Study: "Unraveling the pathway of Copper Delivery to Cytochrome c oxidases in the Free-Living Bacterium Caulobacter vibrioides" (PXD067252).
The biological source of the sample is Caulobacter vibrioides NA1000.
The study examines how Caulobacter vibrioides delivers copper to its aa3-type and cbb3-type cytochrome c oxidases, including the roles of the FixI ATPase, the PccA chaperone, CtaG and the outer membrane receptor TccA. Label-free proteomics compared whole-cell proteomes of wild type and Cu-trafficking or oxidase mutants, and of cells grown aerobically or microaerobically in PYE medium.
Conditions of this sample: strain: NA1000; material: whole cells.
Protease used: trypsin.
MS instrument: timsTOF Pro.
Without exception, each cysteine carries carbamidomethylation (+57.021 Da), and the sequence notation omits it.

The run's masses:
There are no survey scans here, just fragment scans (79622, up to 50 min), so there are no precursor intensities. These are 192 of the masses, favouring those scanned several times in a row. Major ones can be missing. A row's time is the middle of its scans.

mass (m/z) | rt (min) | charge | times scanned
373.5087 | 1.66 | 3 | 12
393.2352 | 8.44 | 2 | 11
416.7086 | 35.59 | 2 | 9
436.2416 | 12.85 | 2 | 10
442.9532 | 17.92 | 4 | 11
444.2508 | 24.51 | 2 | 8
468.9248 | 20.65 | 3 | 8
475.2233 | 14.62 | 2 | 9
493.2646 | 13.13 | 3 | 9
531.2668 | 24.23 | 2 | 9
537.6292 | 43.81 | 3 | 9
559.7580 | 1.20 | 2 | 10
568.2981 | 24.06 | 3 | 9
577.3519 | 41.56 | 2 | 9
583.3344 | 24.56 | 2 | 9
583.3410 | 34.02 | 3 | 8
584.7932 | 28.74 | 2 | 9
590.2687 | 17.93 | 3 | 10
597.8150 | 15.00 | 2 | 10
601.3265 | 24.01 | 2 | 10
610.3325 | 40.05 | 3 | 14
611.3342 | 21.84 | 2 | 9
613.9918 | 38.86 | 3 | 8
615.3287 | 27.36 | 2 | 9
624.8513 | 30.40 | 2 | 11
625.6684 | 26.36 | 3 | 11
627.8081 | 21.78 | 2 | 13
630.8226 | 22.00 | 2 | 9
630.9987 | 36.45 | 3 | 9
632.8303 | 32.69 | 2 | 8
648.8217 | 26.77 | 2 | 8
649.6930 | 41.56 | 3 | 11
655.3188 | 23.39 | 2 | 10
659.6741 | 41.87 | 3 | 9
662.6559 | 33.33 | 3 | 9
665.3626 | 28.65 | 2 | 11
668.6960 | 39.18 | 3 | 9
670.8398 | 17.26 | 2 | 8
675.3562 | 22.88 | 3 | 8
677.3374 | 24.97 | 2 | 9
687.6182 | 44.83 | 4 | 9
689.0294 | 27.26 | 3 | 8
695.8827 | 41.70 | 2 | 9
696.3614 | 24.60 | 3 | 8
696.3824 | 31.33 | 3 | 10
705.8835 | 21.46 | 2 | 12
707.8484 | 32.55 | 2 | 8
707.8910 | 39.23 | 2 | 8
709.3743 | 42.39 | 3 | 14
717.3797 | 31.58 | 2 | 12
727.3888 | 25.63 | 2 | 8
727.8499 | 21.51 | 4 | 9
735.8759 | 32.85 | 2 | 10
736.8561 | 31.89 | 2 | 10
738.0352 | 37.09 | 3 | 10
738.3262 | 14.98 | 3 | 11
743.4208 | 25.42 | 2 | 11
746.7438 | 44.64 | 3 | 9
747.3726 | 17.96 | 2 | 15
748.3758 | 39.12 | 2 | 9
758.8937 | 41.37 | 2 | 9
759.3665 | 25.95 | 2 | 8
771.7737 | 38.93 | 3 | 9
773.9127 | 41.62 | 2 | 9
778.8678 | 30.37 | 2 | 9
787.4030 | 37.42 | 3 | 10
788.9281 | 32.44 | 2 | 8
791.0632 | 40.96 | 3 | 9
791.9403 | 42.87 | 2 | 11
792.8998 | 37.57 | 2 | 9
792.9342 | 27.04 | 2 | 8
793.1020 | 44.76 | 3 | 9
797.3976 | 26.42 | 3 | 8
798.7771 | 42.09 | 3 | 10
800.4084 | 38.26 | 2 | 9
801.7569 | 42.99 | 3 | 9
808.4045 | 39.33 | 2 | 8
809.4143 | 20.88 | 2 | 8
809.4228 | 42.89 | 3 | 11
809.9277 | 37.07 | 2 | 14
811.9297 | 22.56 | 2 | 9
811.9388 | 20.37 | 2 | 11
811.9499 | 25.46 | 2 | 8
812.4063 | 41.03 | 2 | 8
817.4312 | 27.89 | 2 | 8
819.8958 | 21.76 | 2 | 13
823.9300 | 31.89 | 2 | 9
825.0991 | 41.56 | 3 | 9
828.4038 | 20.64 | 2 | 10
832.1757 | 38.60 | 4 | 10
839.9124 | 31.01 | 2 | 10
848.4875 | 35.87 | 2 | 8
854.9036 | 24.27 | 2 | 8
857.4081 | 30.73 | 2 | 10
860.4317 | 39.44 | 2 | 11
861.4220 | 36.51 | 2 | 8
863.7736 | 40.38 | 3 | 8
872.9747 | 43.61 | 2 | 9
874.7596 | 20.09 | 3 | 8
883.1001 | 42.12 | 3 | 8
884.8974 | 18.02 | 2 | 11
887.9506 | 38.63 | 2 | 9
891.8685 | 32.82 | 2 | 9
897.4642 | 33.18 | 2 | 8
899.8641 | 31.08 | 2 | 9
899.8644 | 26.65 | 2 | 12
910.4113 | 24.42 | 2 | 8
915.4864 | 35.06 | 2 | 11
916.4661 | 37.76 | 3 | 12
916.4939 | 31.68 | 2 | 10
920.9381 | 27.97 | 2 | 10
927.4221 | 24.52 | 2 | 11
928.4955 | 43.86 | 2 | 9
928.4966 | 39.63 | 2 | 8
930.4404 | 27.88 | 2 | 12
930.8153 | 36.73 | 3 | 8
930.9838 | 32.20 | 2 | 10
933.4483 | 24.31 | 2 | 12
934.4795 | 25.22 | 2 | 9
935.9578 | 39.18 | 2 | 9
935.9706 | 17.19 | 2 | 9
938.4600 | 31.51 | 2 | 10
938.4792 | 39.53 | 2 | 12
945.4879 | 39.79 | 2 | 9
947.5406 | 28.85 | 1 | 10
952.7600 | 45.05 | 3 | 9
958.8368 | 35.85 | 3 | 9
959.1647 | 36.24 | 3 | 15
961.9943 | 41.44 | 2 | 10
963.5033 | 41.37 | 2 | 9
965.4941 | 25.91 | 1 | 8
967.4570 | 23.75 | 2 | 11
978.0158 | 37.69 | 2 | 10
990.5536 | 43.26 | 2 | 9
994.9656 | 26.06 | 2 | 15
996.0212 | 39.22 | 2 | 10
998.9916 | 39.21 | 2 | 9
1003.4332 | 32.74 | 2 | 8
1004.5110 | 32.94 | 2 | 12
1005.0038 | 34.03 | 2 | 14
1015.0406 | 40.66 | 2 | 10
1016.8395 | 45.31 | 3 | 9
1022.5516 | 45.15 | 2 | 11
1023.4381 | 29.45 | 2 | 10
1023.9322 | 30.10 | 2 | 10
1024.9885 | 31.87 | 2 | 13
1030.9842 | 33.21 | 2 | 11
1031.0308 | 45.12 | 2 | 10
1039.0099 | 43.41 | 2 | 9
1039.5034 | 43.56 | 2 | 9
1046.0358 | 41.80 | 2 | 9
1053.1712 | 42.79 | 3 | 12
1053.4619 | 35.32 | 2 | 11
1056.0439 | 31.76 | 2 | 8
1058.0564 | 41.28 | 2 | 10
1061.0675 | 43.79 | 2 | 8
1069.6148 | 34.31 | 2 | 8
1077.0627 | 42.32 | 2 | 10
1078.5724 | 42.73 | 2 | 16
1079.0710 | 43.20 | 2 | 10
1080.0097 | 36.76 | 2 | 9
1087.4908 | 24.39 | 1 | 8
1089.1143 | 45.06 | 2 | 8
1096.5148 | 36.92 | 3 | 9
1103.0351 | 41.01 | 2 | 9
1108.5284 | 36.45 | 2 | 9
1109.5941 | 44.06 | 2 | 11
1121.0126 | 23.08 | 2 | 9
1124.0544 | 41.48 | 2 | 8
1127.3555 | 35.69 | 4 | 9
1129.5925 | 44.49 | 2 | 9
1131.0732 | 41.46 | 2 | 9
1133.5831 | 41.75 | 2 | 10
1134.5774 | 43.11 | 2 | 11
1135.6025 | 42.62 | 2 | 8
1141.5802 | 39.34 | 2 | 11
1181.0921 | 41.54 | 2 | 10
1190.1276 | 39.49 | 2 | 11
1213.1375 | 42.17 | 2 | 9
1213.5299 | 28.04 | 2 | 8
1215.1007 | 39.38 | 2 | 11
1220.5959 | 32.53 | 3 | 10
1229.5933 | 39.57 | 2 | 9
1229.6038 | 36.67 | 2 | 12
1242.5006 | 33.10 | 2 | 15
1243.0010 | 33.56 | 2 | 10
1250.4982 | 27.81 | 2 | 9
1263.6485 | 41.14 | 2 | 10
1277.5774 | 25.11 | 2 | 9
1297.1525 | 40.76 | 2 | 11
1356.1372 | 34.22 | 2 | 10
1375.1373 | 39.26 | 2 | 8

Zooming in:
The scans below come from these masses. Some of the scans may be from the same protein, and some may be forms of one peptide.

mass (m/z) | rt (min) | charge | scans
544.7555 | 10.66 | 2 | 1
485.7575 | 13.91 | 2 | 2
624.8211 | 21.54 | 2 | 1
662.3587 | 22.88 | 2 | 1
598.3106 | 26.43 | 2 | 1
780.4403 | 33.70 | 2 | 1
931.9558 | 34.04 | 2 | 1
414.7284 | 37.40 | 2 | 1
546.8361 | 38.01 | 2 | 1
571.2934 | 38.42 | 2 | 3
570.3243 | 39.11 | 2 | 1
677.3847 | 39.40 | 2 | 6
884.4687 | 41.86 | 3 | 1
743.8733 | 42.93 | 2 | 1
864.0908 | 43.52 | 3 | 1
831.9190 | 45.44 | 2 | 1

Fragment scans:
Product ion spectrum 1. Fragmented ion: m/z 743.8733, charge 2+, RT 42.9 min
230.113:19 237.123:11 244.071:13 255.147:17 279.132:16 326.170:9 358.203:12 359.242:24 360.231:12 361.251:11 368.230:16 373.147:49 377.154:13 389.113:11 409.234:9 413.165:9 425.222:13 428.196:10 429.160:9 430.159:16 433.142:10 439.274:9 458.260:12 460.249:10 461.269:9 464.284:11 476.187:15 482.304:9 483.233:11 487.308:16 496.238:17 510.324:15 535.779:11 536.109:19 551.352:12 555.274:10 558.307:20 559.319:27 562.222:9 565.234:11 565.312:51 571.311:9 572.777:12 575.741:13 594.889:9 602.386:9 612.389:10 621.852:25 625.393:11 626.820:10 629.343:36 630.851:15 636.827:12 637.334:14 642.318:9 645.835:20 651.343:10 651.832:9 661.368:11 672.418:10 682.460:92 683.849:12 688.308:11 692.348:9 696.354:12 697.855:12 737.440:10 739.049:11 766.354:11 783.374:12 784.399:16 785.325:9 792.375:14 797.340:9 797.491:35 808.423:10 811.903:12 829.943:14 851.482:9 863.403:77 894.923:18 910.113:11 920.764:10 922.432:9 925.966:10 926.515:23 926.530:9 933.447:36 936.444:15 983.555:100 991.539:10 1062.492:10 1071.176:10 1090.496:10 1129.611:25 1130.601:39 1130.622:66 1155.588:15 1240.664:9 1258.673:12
Fragment ions:
| m/z | ion |
|---|---|
| 983.555 | y(9)+ |
| 682.460 | y(6)+ |
| 373.147 | b(3)+ |
| 797.491 | y(7)+ |
| 359.242 | y(3)+ |
| 642.318 | y(11)-NH3++ |
| 926.530 | y(8)+ |
Top candidate: ADWMGEDPLILAR 99%
Source protein: Acylamino-acid-releasing enzyme (CCNA_02793, A0A0H3CD46)

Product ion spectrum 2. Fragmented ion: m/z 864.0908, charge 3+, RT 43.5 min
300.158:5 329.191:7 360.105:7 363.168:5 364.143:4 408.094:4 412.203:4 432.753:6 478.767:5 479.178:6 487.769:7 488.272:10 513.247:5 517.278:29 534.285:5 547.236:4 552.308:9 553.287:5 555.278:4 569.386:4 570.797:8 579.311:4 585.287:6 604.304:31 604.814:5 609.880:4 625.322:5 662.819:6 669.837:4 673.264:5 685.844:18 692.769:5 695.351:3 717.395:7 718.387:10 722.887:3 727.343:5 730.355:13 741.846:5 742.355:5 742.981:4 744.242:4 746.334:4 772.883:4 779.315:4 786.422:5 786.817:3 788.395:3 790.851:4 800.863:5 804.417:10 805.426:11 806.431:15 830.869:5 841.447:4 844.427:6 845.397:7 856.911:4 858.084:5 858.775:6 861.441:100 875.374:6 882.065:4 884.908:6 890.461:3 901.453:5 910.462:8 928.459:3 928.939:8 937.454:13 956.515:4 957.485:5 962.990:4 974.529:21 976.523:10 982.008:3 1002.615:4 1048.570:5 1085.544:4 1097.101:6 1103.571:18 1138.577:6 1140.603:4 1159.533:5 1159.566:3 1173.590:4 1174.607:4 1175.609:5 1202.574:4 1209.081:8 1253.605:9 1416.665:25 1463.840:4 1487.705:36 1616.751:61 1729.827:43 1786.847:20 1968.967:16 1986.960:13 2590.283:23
Fragment ions:
| m/z | ion |
|---|---|
| 861.441 | y(8)+ |
| 1616.751 | b(14)+ |
| 1729.827 | b(15)+ |
| 1487.705 | b(13)+ |
| 604.304 | y(5)+ |
| 517.278 | y(4)+ |
| 1416.665 | b(12)+ |
| 974.529 | y(9)+ |
| 1786.847 | b(16)+ |
| 1103.571 | y(10)+ |
| 1968.967 | b(18)-H2O+ |
| 1986.960 | b(18)+ |
| 937.454 | b(17)++ |
| 805.426 | y(7)+ iso1 |
| 804.417 | y(7)+ |
| 1253.605 | b(11)+ |
| 928.939 | b(17)-NH3++ |
| 910.462 | b(8)+ |
| 360.105 | b(3)+ |
| 487.769 | y(9)++ |
| 717.395 | y(6)+ |
| 1138.577 | b(10)+ |
| 479.178 | int(DYAE) |
| 844.427 | y(8)-NH3+ |
| 478.767 | y(9)-H2O++ |
| 513.247 | b(9)++ |
| 1175.609 | y(11)+ iso1 |
| 300.158 | int(ADL) |
| 786.422 | y(7)-H2O+ |
| 858.084 | prec-H2O+++ |
| 1174.607 | y(11)+ |
| 856.911 | b(15)-NH3++ |
| 1173.590 | y(21)++ |
| 1085.544 | y(10)-H2O+ |
| 956.515 | y(9)-H2O+ |
Top candidate: DEDLRLPADLDYAEIGSLSNEVR 99%
Source protein: tRNA uridine 5-carboxymethylaminomethyl modification enzyme MnmG (mnmG, B8GW33)

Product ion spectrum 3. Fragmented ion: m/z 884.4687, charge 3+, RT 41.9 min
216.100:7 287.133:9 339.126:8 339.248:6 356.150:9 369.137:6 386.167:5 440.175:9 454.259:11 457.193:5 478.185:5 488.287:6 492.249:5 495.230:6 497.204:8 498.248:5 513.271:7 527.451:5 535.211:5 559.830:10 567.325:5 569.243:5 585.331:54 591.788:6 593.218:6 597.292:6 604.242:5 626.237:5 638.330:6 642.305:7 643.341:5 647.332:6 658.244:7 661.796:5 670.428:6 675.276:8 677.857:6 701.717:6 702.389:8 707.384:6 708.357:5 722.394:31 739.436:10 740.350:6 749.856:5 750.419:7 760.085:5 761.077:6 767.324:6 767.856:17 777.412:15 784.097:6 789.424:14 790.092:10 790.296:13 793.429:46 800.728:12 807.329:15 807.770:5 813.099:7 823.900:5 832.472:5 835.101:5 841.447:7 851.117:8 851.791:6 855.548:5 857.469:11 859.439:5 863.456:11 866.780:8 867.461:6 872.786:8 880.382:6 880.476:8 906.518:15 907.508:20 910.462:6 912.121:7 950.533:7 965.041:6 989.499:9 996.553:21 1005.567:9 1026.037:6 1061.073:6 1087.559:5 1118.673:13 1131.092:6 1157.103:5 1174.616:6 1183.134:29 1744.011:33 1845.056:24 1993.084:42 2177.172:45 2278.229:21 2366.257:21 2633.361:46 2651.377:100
Fragment ions:
| m/z | ion |
|---|---|
| 2651.377 | prec+ |
| 585.331 | y(5)+ |
| 793.429 | y(7)+ |
| 2177.172 | y(21)+ |
| 1744.011 | y(17)+ |
| 722.394 | y(6)+ |
| 1183.134 | y(23)++ |
| 1845.056 | y(18)+ |
| 2278.229 | y(22)+ |
| 996.553 | y(19)++ |
| 807.329 | b(8)+ |
| 906.518 | y(8)+ |
| 790.296 | b(8)-NH3+ |
| 1118.673 | y(10)+ |
| 559.830 | y(10)++ |
| 356.150 | b(4)-H2O+ |
| 287.133 | b(3)+ |
| 1005.567 | y(9)+ |
| 216.100 | b(2)+ |
| 1131.092 | y(22)-NH3++ |
| 488.287 | y(4)+ |
| 1174.616 | b(24)++ |
| 567.325 | y(5)-H2O+ |
Top candidate: TNASTGQM(+15.99)TPATSGVLLVLAHPALER 99%
Source protein: NAD(P)H-quinone reductase (CCNA_00205, A0A0H3C4P7)

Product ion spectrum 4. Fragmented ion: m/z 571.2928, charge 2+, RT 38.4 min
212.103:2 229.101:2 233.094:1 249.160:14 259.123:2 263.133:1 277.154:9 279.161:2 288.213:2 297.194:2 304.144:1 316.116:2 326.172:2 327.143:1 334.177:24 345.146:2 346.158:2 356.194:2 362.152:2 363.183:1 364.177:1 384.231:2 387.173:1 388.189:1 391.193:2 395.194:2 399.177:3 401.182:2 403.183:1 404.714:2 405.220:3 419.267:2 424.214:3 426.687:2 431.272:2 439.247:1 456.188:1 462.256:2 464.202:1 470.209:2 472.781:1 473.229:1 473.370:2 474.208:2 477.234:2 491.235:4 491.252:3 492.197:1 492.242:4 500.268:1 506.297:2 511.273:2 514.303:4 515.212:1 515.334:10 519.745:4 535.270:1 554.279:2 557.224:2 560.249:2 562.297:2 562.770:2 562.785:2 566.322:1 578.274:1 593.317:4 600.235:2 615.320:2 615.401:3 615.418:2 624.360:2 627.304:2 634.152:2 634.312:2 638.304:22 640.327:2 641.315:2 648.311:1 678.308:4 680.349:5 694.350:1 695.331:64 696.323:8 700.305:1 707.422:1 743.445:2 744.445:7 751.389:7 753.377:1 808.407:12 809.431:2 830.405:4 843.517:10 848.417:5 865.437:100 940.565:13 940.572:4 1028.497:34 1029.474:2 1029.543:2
Fragment ions:
| m/z | ion |
|---|---|
| 865.437 | y(8)+ |
| 695.331 | y(6)+ |
| 1028.497 | y(9)+ |
| 334.177 | b(3)+ |
| 638.304 | y(5)+ |
| 249.160 | a(2)+ |
| 808.407 | y(7)+ |
| 277.154 | b(2)+ |
| 848.417 | y(8)-NH3+ |
| 678.308 | y(6)-NH3+ |
| 491.235 | y(4)+ |
| 474.208 | y(4)-NH3+ |
| 562.785 | prec-NH3++ |
| 346.158 | y(3)-NH3+ |
| 404.714 | y(7)++ |
| 562.297 | prec-H2O++ |
| 363.183 | y(3)+ |
| 473.229 | y(4)-H2O+ |
Top candidate: LYGLGFQMGR 99%
Source protein: tRNA uridine 5-carboxymethylaminomethyl modification enzyme MnmG (mnmG, B8GW33)

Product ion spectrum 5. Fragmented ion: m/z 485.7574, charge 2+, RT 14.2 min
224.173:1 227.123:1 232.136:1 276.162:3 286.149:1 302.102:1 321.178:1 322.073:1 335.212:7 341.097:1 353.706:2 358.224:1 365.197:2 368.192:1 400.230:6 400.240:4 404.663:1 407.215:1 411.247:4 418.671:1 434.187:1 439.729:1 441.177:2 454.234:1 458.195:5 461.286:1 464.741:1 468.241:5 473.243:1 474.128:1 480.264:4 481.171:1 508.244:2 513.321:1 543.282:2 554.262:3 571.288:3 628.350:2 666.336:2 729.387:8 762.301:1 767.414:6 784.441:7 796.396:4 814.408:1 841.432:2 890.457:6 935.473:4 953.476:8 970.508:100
Fragment ions:
| m/z | ion |
|---|---|
| 970.508 | prec+ |
| 335.212 | y(6)++ |
| 784.441 | y(7)+ |
| 767.414 | y(7)-NH3+ |
| 400.230 | y(4)+ |
| 458.195 | b(4)+ |
| 796.396 | b(8)+ |
| 571.288 | b(5)+ |
| 554.262 | b(5)-NH3+ |
| 441.177 | b(4)-NH3+ |
| 513.321 | y(5)+ |
| 286.149 | b(5)++ |
| 302.102 | b(3)+ |
Top candidate: GEDRIPAGR 99%
Source protein: tRNA uridine 5-carboxymethylaminomethyl modification enzyme MnmG (mnmG, B8GW33)

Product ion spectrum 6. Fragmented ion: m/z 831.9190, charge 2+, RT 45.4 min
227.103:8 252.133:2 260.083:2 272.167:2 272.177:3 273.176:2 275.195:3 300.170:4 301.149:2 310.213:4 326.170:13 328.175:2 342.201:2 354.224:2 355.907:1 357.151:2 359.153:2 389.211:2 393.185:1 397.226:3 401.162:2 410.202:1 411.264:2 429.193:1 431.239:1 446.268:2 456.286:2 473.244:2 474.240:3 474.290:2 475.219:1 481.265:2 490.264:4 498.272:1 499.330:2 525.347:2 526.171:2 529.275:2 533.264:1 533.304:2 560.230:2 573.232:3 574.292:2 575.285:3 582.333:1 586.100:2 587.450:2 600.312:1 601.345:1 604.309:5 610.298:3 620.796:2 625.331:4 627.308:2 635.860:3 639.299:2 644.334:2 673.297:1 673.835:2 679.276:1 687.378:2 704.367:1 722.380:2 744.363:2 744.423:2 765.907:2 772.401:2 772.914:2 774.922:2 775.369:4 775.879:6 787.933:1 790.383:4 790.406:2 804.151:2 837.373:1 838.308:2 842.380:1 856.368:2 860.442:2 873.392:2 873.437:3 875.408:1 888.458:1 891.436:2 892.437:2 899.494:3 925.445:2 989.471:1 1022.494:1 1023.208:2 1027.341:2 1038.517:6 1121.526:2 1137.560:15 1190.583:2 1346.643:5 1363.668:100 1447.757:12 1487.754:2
Fragment ions:
| m/z | ion |
|---|---|
| 1363.668 | y(11)+ |
| 1137.560 | y(9)+ |
| 326.170 | int(PEV) |
| 227.103 | int(PE) |
| 1038.517 | y(8)+ |
| 1346.643 | y(11)-NH3+ |
| 604.309 | y(5)+ |
| 300.170 | b(2)+ |
| 625.331 | b(5)+ |
| 790.383 | y(6)+ |
| 775.369 | y(12)++ |
| 490.264 | y(4)+ |
| 272.177 | a(2)+ |
| 397.226 | b(3)+ |
| 873.437 | b(7)+ |
| 772.401 | b(6)+ |
| 389.211 | y(3)+ |
| 473.244 | y(4)-NH3+ |
| 892.437 | y(7)+ iso1 |
| 673.835 | y(11)-NH3++ |
| 891.436 | y(7)+ |
Top candidate: IWPEVFTWNTDVR 99%
Source protein: tRNA uridine 5-carboxymethylaminomethyl modification enzyme MnmG (mnmG, B8GW33)

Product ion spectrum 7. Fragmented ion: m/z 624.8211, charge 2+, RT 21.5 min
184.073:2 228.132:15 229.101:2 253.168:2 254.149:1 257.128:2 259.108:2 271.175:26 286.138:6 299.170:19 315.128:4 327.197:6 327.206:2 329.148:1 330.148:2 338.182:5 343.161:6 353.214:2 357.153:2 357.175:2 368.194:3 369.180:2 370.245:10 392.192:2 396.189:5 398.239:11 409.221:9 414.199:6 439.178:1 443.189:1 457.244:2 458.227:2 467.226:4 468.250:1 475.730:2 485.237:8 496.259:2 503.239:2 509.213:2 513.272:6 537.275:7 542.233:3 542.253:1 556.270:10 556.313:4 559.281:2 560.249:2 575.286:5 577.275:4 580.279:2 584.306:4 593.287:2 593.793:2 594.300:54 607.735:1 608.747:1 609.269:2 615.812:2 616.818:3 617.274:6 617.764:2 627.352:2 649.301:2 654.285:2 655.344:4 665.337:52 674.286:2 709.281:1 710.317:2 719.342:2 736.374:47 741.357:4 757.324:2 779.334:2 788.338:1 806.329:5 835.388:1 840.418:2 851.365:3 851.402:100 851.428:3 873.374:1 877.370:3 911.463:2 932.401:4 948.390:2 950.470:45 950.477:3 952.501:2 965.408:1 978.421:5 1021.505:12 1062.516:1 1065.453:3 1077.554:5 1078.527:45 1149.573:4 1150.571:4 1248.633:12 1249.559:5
Fragment ions:
| m/z | ion |
|---|---|
| 851.402 | y(8)+ |
| 594.300 | y(5)+ |
| 665.337 | y(6)+ |
| 736.374 | y(7)+ |
| 1078.527 | y(11)+ |
| 950.470 | y(9)+ |
| 271.175 | a(4)+ |
| 299.170 | b(4)+ |
| 228.132 | b(3)+ |
| 1021.505 | y(10)+ |
| 1248.633 | prec+ |
| 398.239 | b(5)+ |
| 370.245 | a(5)+ |
| 409.221 | y(3)+ |
| 537.275 | y(4)+ |
| 286.138 | int(AVD) |
| 513.272 | b(6)+ |
| 343.161 | int(GAVD) |
| 338.182 | y(2)+ |
| 575.286 | y(12)++ |
| 584.306 | b(7)+ |
| 1150.571 | y(12)+ iso1 |
| 315.128 | int(DAAG) |
| 577.275 | y(5)-NH3+ |
| 1149.573 | y(12)+ |
| 655.344 | b(8)+ |
| 556.313 | a(7)+ |
| 467.226 | y(9)-NH3++ |
| 615.812 | prec-H2O++ |
| 840.418 | b(10)+ |
| 392.192 | y(3)-NH3+ |
| 475.730 | y(9)++ |
| 357.175 | int(AVDA) |
| 719.342 | y(7)-NH3+ |
| 911.463 | b(11)+ |
Top candidate: VAGAVDAAGQAYR 99%
Source protein: tRNA uridine 5-carboxymethylaminomethyl modification enzyme MnmG (mnmG, B8GW33)

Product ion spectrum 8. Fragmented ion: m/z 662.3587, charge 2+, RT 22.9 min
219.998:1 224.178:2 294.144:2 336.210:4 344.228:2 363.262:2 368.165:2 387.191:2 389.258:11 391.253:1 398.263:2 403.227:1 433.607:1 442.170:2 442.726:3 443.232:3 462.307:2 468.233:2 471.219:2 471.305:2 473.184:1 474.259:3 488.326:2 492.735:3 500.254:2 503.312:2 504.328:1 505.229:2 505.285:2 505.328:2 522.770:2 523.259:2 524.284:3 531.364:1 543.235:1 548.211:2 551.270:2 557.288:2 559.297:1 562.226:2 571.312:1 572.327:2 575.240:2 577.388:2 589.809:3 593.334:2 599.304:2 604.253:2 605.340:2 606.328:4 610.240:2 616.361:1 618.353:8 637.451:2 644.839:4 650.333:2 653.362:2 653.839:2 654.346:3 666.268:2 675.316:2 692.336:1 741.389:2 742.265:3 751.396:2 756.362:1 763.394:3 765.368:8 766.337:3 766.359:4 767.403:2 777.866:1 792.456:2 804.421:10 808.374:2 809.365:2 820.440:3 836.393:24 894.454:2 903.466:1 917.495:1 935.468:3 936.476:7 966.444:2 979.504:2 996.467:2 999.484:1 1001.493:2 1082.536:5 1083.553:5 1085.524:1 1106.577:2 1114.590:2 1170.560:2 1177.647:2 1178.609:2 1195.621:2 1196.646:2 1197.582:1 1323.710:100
Fragment ions:
| m/z | ion |
|---|---|
| 1323.710 | prec+ |
| 836.393 | y(9)+ |
| 389.258 | b(3)+ |
| 765.368 | y(8)+ |
| 1082.536 | y(11)+ |
| 589.809 | y(12)-NH3++ |
| 935.468 | y(10)+ |
| 654.346 | prec-NH3++ iso1 |
| 820.440 | b(7)+ |
| 468.233 | y(10)++ |
| 224.178 | b(2)-H2O+ |
| 653.839 | prec-NH3++ |
| 1106.577 | b(11)+ |
| 653.362 | prec-H2O++ |
| 471.305 | b(4)-NH3+ |
| 1195.621 | y(12)+ |
| 605.340 | y(7)+ |
| 488.326 | b(4)+ |
| 1178.609 | y(12)-NH3+ |
| 403.227 | y(5)+ |
| 903.466 | b(8)-H2O+ |
Top candidate: KLFVACTTGAGAK 99%
Source protein: NAD(P)H-quinone reductase (CCNA_00205, A0A0H3C4P7)

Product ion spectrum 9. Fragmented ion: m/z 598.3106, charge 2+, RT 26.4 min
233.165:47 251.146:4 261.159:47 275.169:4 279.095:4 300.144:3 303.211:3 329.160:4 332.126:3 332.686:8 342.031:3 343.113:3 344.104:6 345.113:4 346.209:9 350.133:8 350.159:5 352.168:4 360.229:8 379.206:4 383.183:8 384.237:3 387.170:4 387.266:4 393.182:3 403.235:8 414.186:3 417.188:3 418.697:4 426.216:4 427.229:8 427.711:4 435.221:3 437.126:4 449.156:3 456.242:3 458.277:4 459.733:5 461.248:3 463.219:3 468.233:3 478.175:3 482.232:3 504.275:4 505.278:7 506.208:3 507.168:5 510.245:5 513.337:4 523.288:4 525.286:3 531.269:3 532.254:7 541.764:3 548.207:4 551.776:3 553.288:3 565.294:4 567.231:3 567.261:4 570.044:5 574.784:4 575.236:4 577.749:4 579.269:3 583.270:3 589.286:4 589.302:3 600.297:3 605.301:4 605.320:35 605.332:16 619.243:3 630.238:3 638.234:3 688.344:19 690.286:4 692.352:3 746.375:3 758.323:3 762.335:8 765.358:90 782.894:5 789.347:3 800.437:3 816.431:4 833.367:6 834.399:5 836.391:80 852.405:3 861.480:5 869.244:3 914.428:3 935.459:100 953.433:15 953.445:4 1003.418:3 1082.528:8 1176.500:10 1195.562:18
Compared with scan 8, the neutral mass is about 128.10 Da lighter. The peaks in common include scan 8's y(5)+, y(8)+, y(9)+, y(10)+, y(10)++ and y(11)+. Moved by the same mass: that scan's b(3)+ to 261.159 (b(2)+ here), b(4)+ to 360.229 (b(3)+ here), b(7)+ to 692.352 (b(6)+ here).
Fragment ions:
| m/z | ion |
|---|---|
| 935.459 | y(10)+ |
| 765.358 | y(8)+ |
| 836.391 | y(9)+ |
| 261.159 | b(2)+ |
| 233.165 | a(2)+ |
| 605.320 | y(7)+ |
| 346.209 | y(4)+ |
| 360.229 | b(3)+ |
| 1082.528 | y(11)+ |
| 403.235 | y(5)+ |
| 383.183 | y(8)++ |
| 418.697 | y(9)++ |
| 275.169 | y(3)+ |
| 504.275 | y(6)+ |
| 692.352 | b(6)+ |
| 541.764 | y(11)++ |
| 589.302 | prec-H2O++ |
| 468.233 | y(10)++ |
Top candidate: LFVACTTGAGAK 99%
Source protein: NAD(P)H-quinone reductase (CCNA_00205, A0A0H3C4P7)

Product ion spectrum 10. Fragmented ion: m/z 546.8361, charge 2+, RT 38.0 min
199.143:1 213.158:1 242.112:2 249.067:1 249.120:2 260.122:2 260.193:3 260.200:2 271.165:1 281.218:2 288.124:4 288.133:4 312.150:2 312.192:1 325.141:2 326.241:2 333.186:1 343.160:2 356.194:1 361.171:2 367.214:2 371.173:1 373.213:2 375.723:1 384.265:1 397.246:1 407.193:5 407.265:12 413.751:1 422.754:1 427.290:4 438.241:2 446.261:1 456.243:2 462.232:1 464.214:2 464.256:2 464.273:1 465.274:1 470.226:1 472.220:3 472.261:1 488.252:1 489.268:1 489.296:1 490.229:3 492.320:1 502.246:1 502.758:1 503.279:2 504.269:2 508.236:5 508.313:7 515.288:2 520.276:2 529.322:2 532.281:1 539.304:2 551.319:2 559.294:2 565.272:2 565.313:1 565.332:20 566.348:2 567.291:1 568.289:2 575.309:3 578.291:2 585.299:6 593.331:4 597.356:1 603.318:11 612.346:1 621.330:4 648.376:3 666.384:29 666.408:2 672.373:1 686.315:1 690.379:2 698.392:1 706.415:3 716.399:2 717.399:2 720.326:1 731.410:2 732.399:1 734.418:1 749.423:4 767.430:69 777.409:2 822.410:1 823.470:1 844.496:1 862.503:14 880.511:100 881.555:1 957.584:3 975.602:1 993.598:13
Fragment ions:
| m/z | ion |
|---|---|
| 880.511 | y(8)+ |
| 767.430 | y(7)+ |
| 666.384 | y(6)+ |
| 565.332 | y(5)+ |
| 862.503 | y(8)-H2O+ |
| 993.598 | y(9)+ |
| 407.265 | y(3)+ |
| 508.313 | y(4)+ |
| 407.193 | int(TGTF) |
| 427.290 | b(4)+ |
| 749.423 | y(7)-H2O+ |
| 648.376 | y(6)-H2O+ |
| 260.122 | int(TTG) |
| 361.171 | int(TTGT) |
| 242.112 | int(TTG-H2O) |
| 326.241 | b(3)+ |
| 260.200 | y(2)+ |
| 213.158 | b(2)+ |
| 975.602 | y(9)-H2O+ |
Top candidate: VILTTGTFLK 99%
Source protein: tRNA uridine 5-carboxymethylaminomethyl modification enzyme MnmG (mnmG, B8GW33)

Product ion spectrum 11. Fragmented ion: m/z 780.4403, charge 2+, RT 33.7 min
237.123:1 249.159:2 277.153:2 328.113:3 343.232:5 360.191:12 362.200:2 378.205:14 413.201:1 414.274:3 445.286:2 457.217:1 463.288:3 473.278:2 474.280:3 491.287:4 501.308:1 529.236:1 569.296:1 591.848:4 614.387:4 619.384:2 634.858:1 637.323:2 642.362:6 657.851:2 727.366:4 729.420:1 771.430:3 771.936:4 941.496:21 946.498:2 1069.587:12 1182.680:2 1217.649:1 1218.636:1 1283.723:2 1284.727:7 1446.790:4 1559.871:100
Fragment ions: none made
Top candidate: unassigned

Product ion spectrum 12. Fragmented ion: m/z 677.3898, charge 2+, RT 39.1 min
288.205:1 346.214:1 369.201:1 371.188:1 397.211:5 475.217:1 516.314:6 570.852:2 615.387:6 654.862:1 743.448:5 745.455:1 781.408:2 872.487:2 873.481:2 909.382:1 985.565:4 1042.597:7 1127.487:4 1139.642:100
Fragment ions:
| m/z | ion |
|---|---|
| 1139.642 | y(10)+ |
| 1042.597 | y(9)+ |
| 516.314 | y(4)+ |
| 615.387 | y(5)+ |
| 743.448 | y(6)+ |
| 397.211 | int(PGLE) |
| 985.565 | y(8)+ |
| 872.487 | y(7)+ |
| 288.205 | y(2)+ |
Top candidate: TIPGLEQVEVIR 99%
Source protein: tRNA uridine 5-carboxymethylaminomethyl modification enzyme MnmG (mnmG, B8GW33)

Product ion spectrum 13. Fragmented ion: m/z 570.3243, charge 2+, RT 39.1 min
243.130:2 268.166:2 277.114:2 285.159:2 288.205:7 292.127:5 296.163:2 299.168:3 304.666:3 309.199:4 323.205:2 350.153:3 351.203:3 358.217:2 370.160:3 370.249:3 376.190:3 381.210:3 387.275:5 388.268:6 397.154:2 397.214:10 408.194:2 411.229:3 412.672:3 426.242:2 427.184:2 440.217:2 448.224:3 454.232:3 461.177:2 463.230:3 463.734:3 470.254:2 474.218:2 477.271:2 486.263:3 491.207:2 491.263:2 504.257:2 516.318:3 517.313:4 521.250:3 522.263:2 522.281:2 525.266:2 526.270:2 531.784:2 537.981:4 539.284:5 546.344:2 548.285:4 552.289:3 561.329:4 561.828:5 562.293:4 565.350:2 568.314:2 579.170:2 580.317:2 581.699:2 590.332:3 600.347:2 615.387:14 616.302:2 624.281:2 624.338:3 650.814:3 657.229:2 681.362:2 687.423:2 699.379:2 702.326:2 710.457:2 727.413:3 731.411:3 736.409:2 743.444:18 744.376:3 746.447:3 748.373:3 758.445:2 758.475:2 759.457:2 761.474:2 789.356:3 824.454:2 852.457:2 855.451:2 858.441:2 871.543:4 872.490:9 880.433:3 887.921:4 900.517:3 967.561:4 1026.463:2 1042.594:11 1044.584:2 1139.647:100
Compared with scan 12, this peptide measures about 214.13 Da lighter. The peaks in common include that scan's y(2)+, y(4)+, y(5)+, y(6)+, y(7)+ and y(9)+.
Fragment ions:
| m/z | ion |
|---|---|
| 1139.647 | prec+ |
| 743.444 | y(6)+ |
| 615.387 | y(5)+ |
| 1042.594 | y(9)+ |
| 397.214 | b(4)+ |
| 872.490 | y(7)+ |
| 288.205 | y(2)+ |
| 387.275 | y(3)+ |
| 561.828 | prec-H2O++ iso1 |
| 967.561 | y(8)-H2O+ |
| 561.329 | prec-H2O++ |
| 624.338 | b(6)+ |
| 370.249 | y(3)-NH3+ |
| 516.318 | y(4)+ |
| 268.166 | b(3)+ |
| 525.266 | b(5)+ |
| 824.454 | a(8)+ |
| 855.451 | y(7)-NH3+ |
| 852.457 | b(8)+ |
Top candidate: PGLEQVEVIR 99%
Source protein: tRNA uridine 5-carboxymethylaminomethyl modification enzyme MnmG (mnmG, B8GW33)

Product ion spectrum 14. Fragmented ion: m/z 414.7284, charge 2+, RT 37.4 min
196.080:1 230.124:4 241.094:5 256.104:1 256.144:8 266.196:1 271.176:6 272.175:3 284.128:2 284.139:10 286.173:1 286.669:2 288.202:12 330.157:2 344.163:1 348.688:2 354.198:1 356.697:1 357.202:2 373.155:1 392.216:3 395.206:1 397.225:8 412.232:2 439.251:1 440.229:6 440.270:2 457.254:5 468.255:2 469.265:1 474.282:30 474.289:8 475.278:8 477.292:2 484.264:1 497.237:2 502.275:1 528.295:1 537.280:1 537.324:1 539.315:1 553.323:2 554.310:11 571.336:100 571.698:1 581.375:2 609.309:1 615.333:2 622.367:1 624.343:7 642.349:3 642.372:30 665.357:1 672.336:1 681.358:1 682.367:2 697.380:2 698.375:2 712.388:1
Fragment ions: none made
Top candidate: no confident match

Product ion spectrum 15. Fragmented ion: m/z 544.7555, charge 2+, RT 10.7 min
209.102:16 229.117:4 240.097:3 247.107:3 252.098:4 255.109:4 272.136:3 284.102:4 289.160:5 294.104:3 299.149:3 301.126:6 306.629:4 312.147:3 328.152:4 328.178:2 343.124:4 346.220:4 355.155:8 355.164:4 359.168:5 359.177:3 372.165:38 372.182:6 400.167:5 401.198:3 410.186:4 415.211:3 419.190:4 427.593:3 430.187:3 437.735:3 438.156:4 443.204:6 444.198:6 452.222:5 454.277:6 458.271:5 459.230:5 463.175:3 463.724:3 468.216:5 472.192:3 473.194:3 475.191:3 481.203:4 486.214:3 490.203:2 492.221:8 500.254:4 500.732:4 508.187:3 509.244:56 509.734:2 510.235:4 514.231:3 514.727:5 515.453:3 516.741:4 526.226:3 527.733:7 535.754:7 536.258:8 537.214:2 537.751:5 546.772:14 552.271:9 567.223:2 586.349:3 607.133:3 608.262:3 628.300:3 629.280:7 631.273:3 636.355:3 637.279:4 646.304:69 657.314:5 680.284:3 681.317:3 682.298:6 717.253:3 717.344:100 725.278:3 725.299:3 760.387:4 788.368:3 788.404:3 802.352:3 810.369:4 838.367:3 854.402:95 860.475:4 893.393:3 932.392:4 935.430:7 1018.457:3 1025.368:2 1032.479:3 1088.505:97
Fragment ions:
| m/z | ion |
|---|---|
| 717.344 | y(6)+ |
| 1088.505 | prec+ |
| 854.402 | y(7)+ |
| 646.304 | y(5)+ |
| 509.244 | y(4)+ |
| 372.165 | b(3)+ |
| 209.102 | int(HA) |
| 492.221 | y(4)-NH3+ |
| 536.258 | prec-H2O++ iso1 |
| 535.754 | prec-H2O++ |
| 629.280 | y(5)-NH3+ |
| 443.204 | b(4)+ |
| 301.126 | int(YH) |
| 452.222 | y(3)+ |
| 289.160 | y(2)+ |
| 419.190 | y(7)-NH3++ |
| 500.732 | y(8)-NH3++ |
| 637.279 | b(6)+ |
| 359.177 | y(6)++ |
| 415.211 | a(4)+ |
| 472.192 | int(HGYN) |
| 272.136 | y(2)-NH3+ |
Top candidate: AYHAHGYNR 99%
Source protein: NAD(P)H-quinone reductase (CCNA_00205, A0A0H3C4P7)

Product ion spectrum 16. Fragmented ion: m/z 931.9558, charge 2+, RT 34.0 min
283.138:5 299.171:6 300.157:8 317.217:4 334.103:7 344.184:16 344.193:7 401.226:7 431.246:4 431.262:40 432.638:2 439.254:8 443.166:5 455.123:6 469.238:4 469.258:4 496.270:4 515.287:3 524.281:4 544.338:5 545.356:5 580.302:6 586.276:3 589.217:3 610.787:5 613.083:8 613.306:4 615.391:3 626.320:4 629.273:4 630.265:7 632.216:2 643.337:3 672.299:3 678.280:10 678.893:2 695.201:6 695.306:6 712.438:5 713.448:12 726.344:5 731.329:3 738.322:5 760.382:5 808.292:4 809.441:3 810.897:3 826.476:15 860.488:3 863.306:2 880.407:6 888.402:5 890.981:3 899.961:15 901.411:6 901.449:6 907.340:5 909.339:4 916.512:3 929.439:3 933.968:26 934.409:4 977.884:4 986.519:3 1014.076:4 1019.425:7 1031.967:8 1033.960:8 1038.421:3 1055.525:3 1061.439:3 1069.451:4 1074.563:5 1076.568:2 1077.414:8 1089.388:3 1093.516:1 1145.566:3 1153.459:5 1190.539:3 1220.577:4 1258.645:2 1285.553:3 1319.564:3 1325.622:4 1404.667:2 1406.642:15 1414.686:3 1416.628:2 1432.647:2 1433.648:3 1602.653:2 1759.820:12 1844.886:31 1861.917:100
Fragment ions:
| m/z | ion |
|---|---|
| 431.262 | y(5)+ |
| 344.184 | b(3)+ |
| 826.476 | y(9)+ |
| 899.961 | prec-CH4SO++ |
| 1406.642 | y(14)+ |
| 300.157 | int(IGE) |
| 439.254 | b(4)-H2O+ |
| 1019.425 | b(9)-H2O+ |
| 299.171 | int(AIGG) |
| 695.306 | y(14)-NH3++ |
| 610.787 | y(12)++ |
| 544.338 | y(6)+ |
| 283.138 | int(NPA) |
| 712.438 | y(8)+ |
| 496.270 | b(5)-H2O+ |
| 1220.577 | y(12)+ |
| 317.217 | y(3)+ |
| 809.441 | y(9)-NH3+ |
| 810.897 | y(16)++ |
| 986.519 | y(10)+ |
| 1055.525 | y(11)-H2O+ |
| 643.337 | b(6)+ |
| 1433.648 | b(13)+ iso1 |
| 615.391 | y(7)+ |
| 1319.564 | b(12)+ |
| 1432.647 | b(13)+ |
Top candidate: LETIGEM(+15.99)SCNPAIGGLGK 99%
Source protein: tRNA uridine 5-carboxymethylaminomethyl modification enzyme MnmG (mnmG, B8GW33)

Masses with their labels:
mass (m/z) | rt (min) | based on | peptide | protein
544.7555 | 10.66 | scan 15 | AYHAHGYNR | NAD(P)H-quinone reductase (A0A0H3C4P7)
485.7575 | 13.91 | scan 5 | GEDRIPAGR | mnmG
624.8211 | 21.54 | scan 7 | VAGAVDAAGQAYR | mnmG
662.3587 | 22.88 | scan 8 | KLFVACTTGAGAK | NAD(P)H-quinone reductase (A0A0H3C4P7)
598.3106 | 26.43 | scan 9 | LFVACTTGAGAK | NAD(P)H-quinone reductase (A0A0H3C4P7)
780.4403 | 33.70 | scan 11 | no label | -
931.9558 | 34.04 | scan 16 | LETIGEM(+15.99)SCNPAIGGLGK | mnmG
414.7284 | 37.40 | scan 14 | no label | -
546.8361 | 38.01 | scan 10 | VILTTGTFLK | mnmG
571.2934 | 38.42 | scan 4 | LYGLGFQMGR | mnmG
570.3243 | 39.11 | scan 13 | PGLEQVEVIR | mnmG
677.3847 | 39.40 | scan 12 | TIPGLEQVEVIR | mnmG
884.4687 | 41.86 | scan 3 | TNASTGQM(+15.99)TPATSGVLLVLAHPALER | NAD(P)H-quinone reductase (A0A0H3C4P7)
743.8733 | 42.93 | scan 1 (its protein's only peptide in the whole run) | ADWMGEDPLILAR | Acylamino-acid-releasing enzyme (A0A0H3CD46) (rests on one peptide)
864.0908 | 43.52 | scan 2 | DEDLRLPADLDYAEIGSLSNEVR | mnmG
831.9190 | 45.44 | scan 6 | IWPEVFTWNTDVR | mnmG

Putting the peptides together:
- Scans 2, 4, 5, 6, 7, 10, 12, 13 and 16: 9 peptides of tRNA uridine 5-carboxymethylaminomethyl modification enzyme MnmG (mnmG, B8GW33). These scans cover residues 37-54, 133-145, 149-158, 164-172, 185-194, 324-335, 520-532 and 558-580 of its 618 residues.
- Scans 3, 8, 9 and 15: 4 peptides of NAD(P)H-quinone reductase (CCNA_00205, A0A0H3C4P7). These scans cover residues 2-27 and 113-134 of its 193 residues.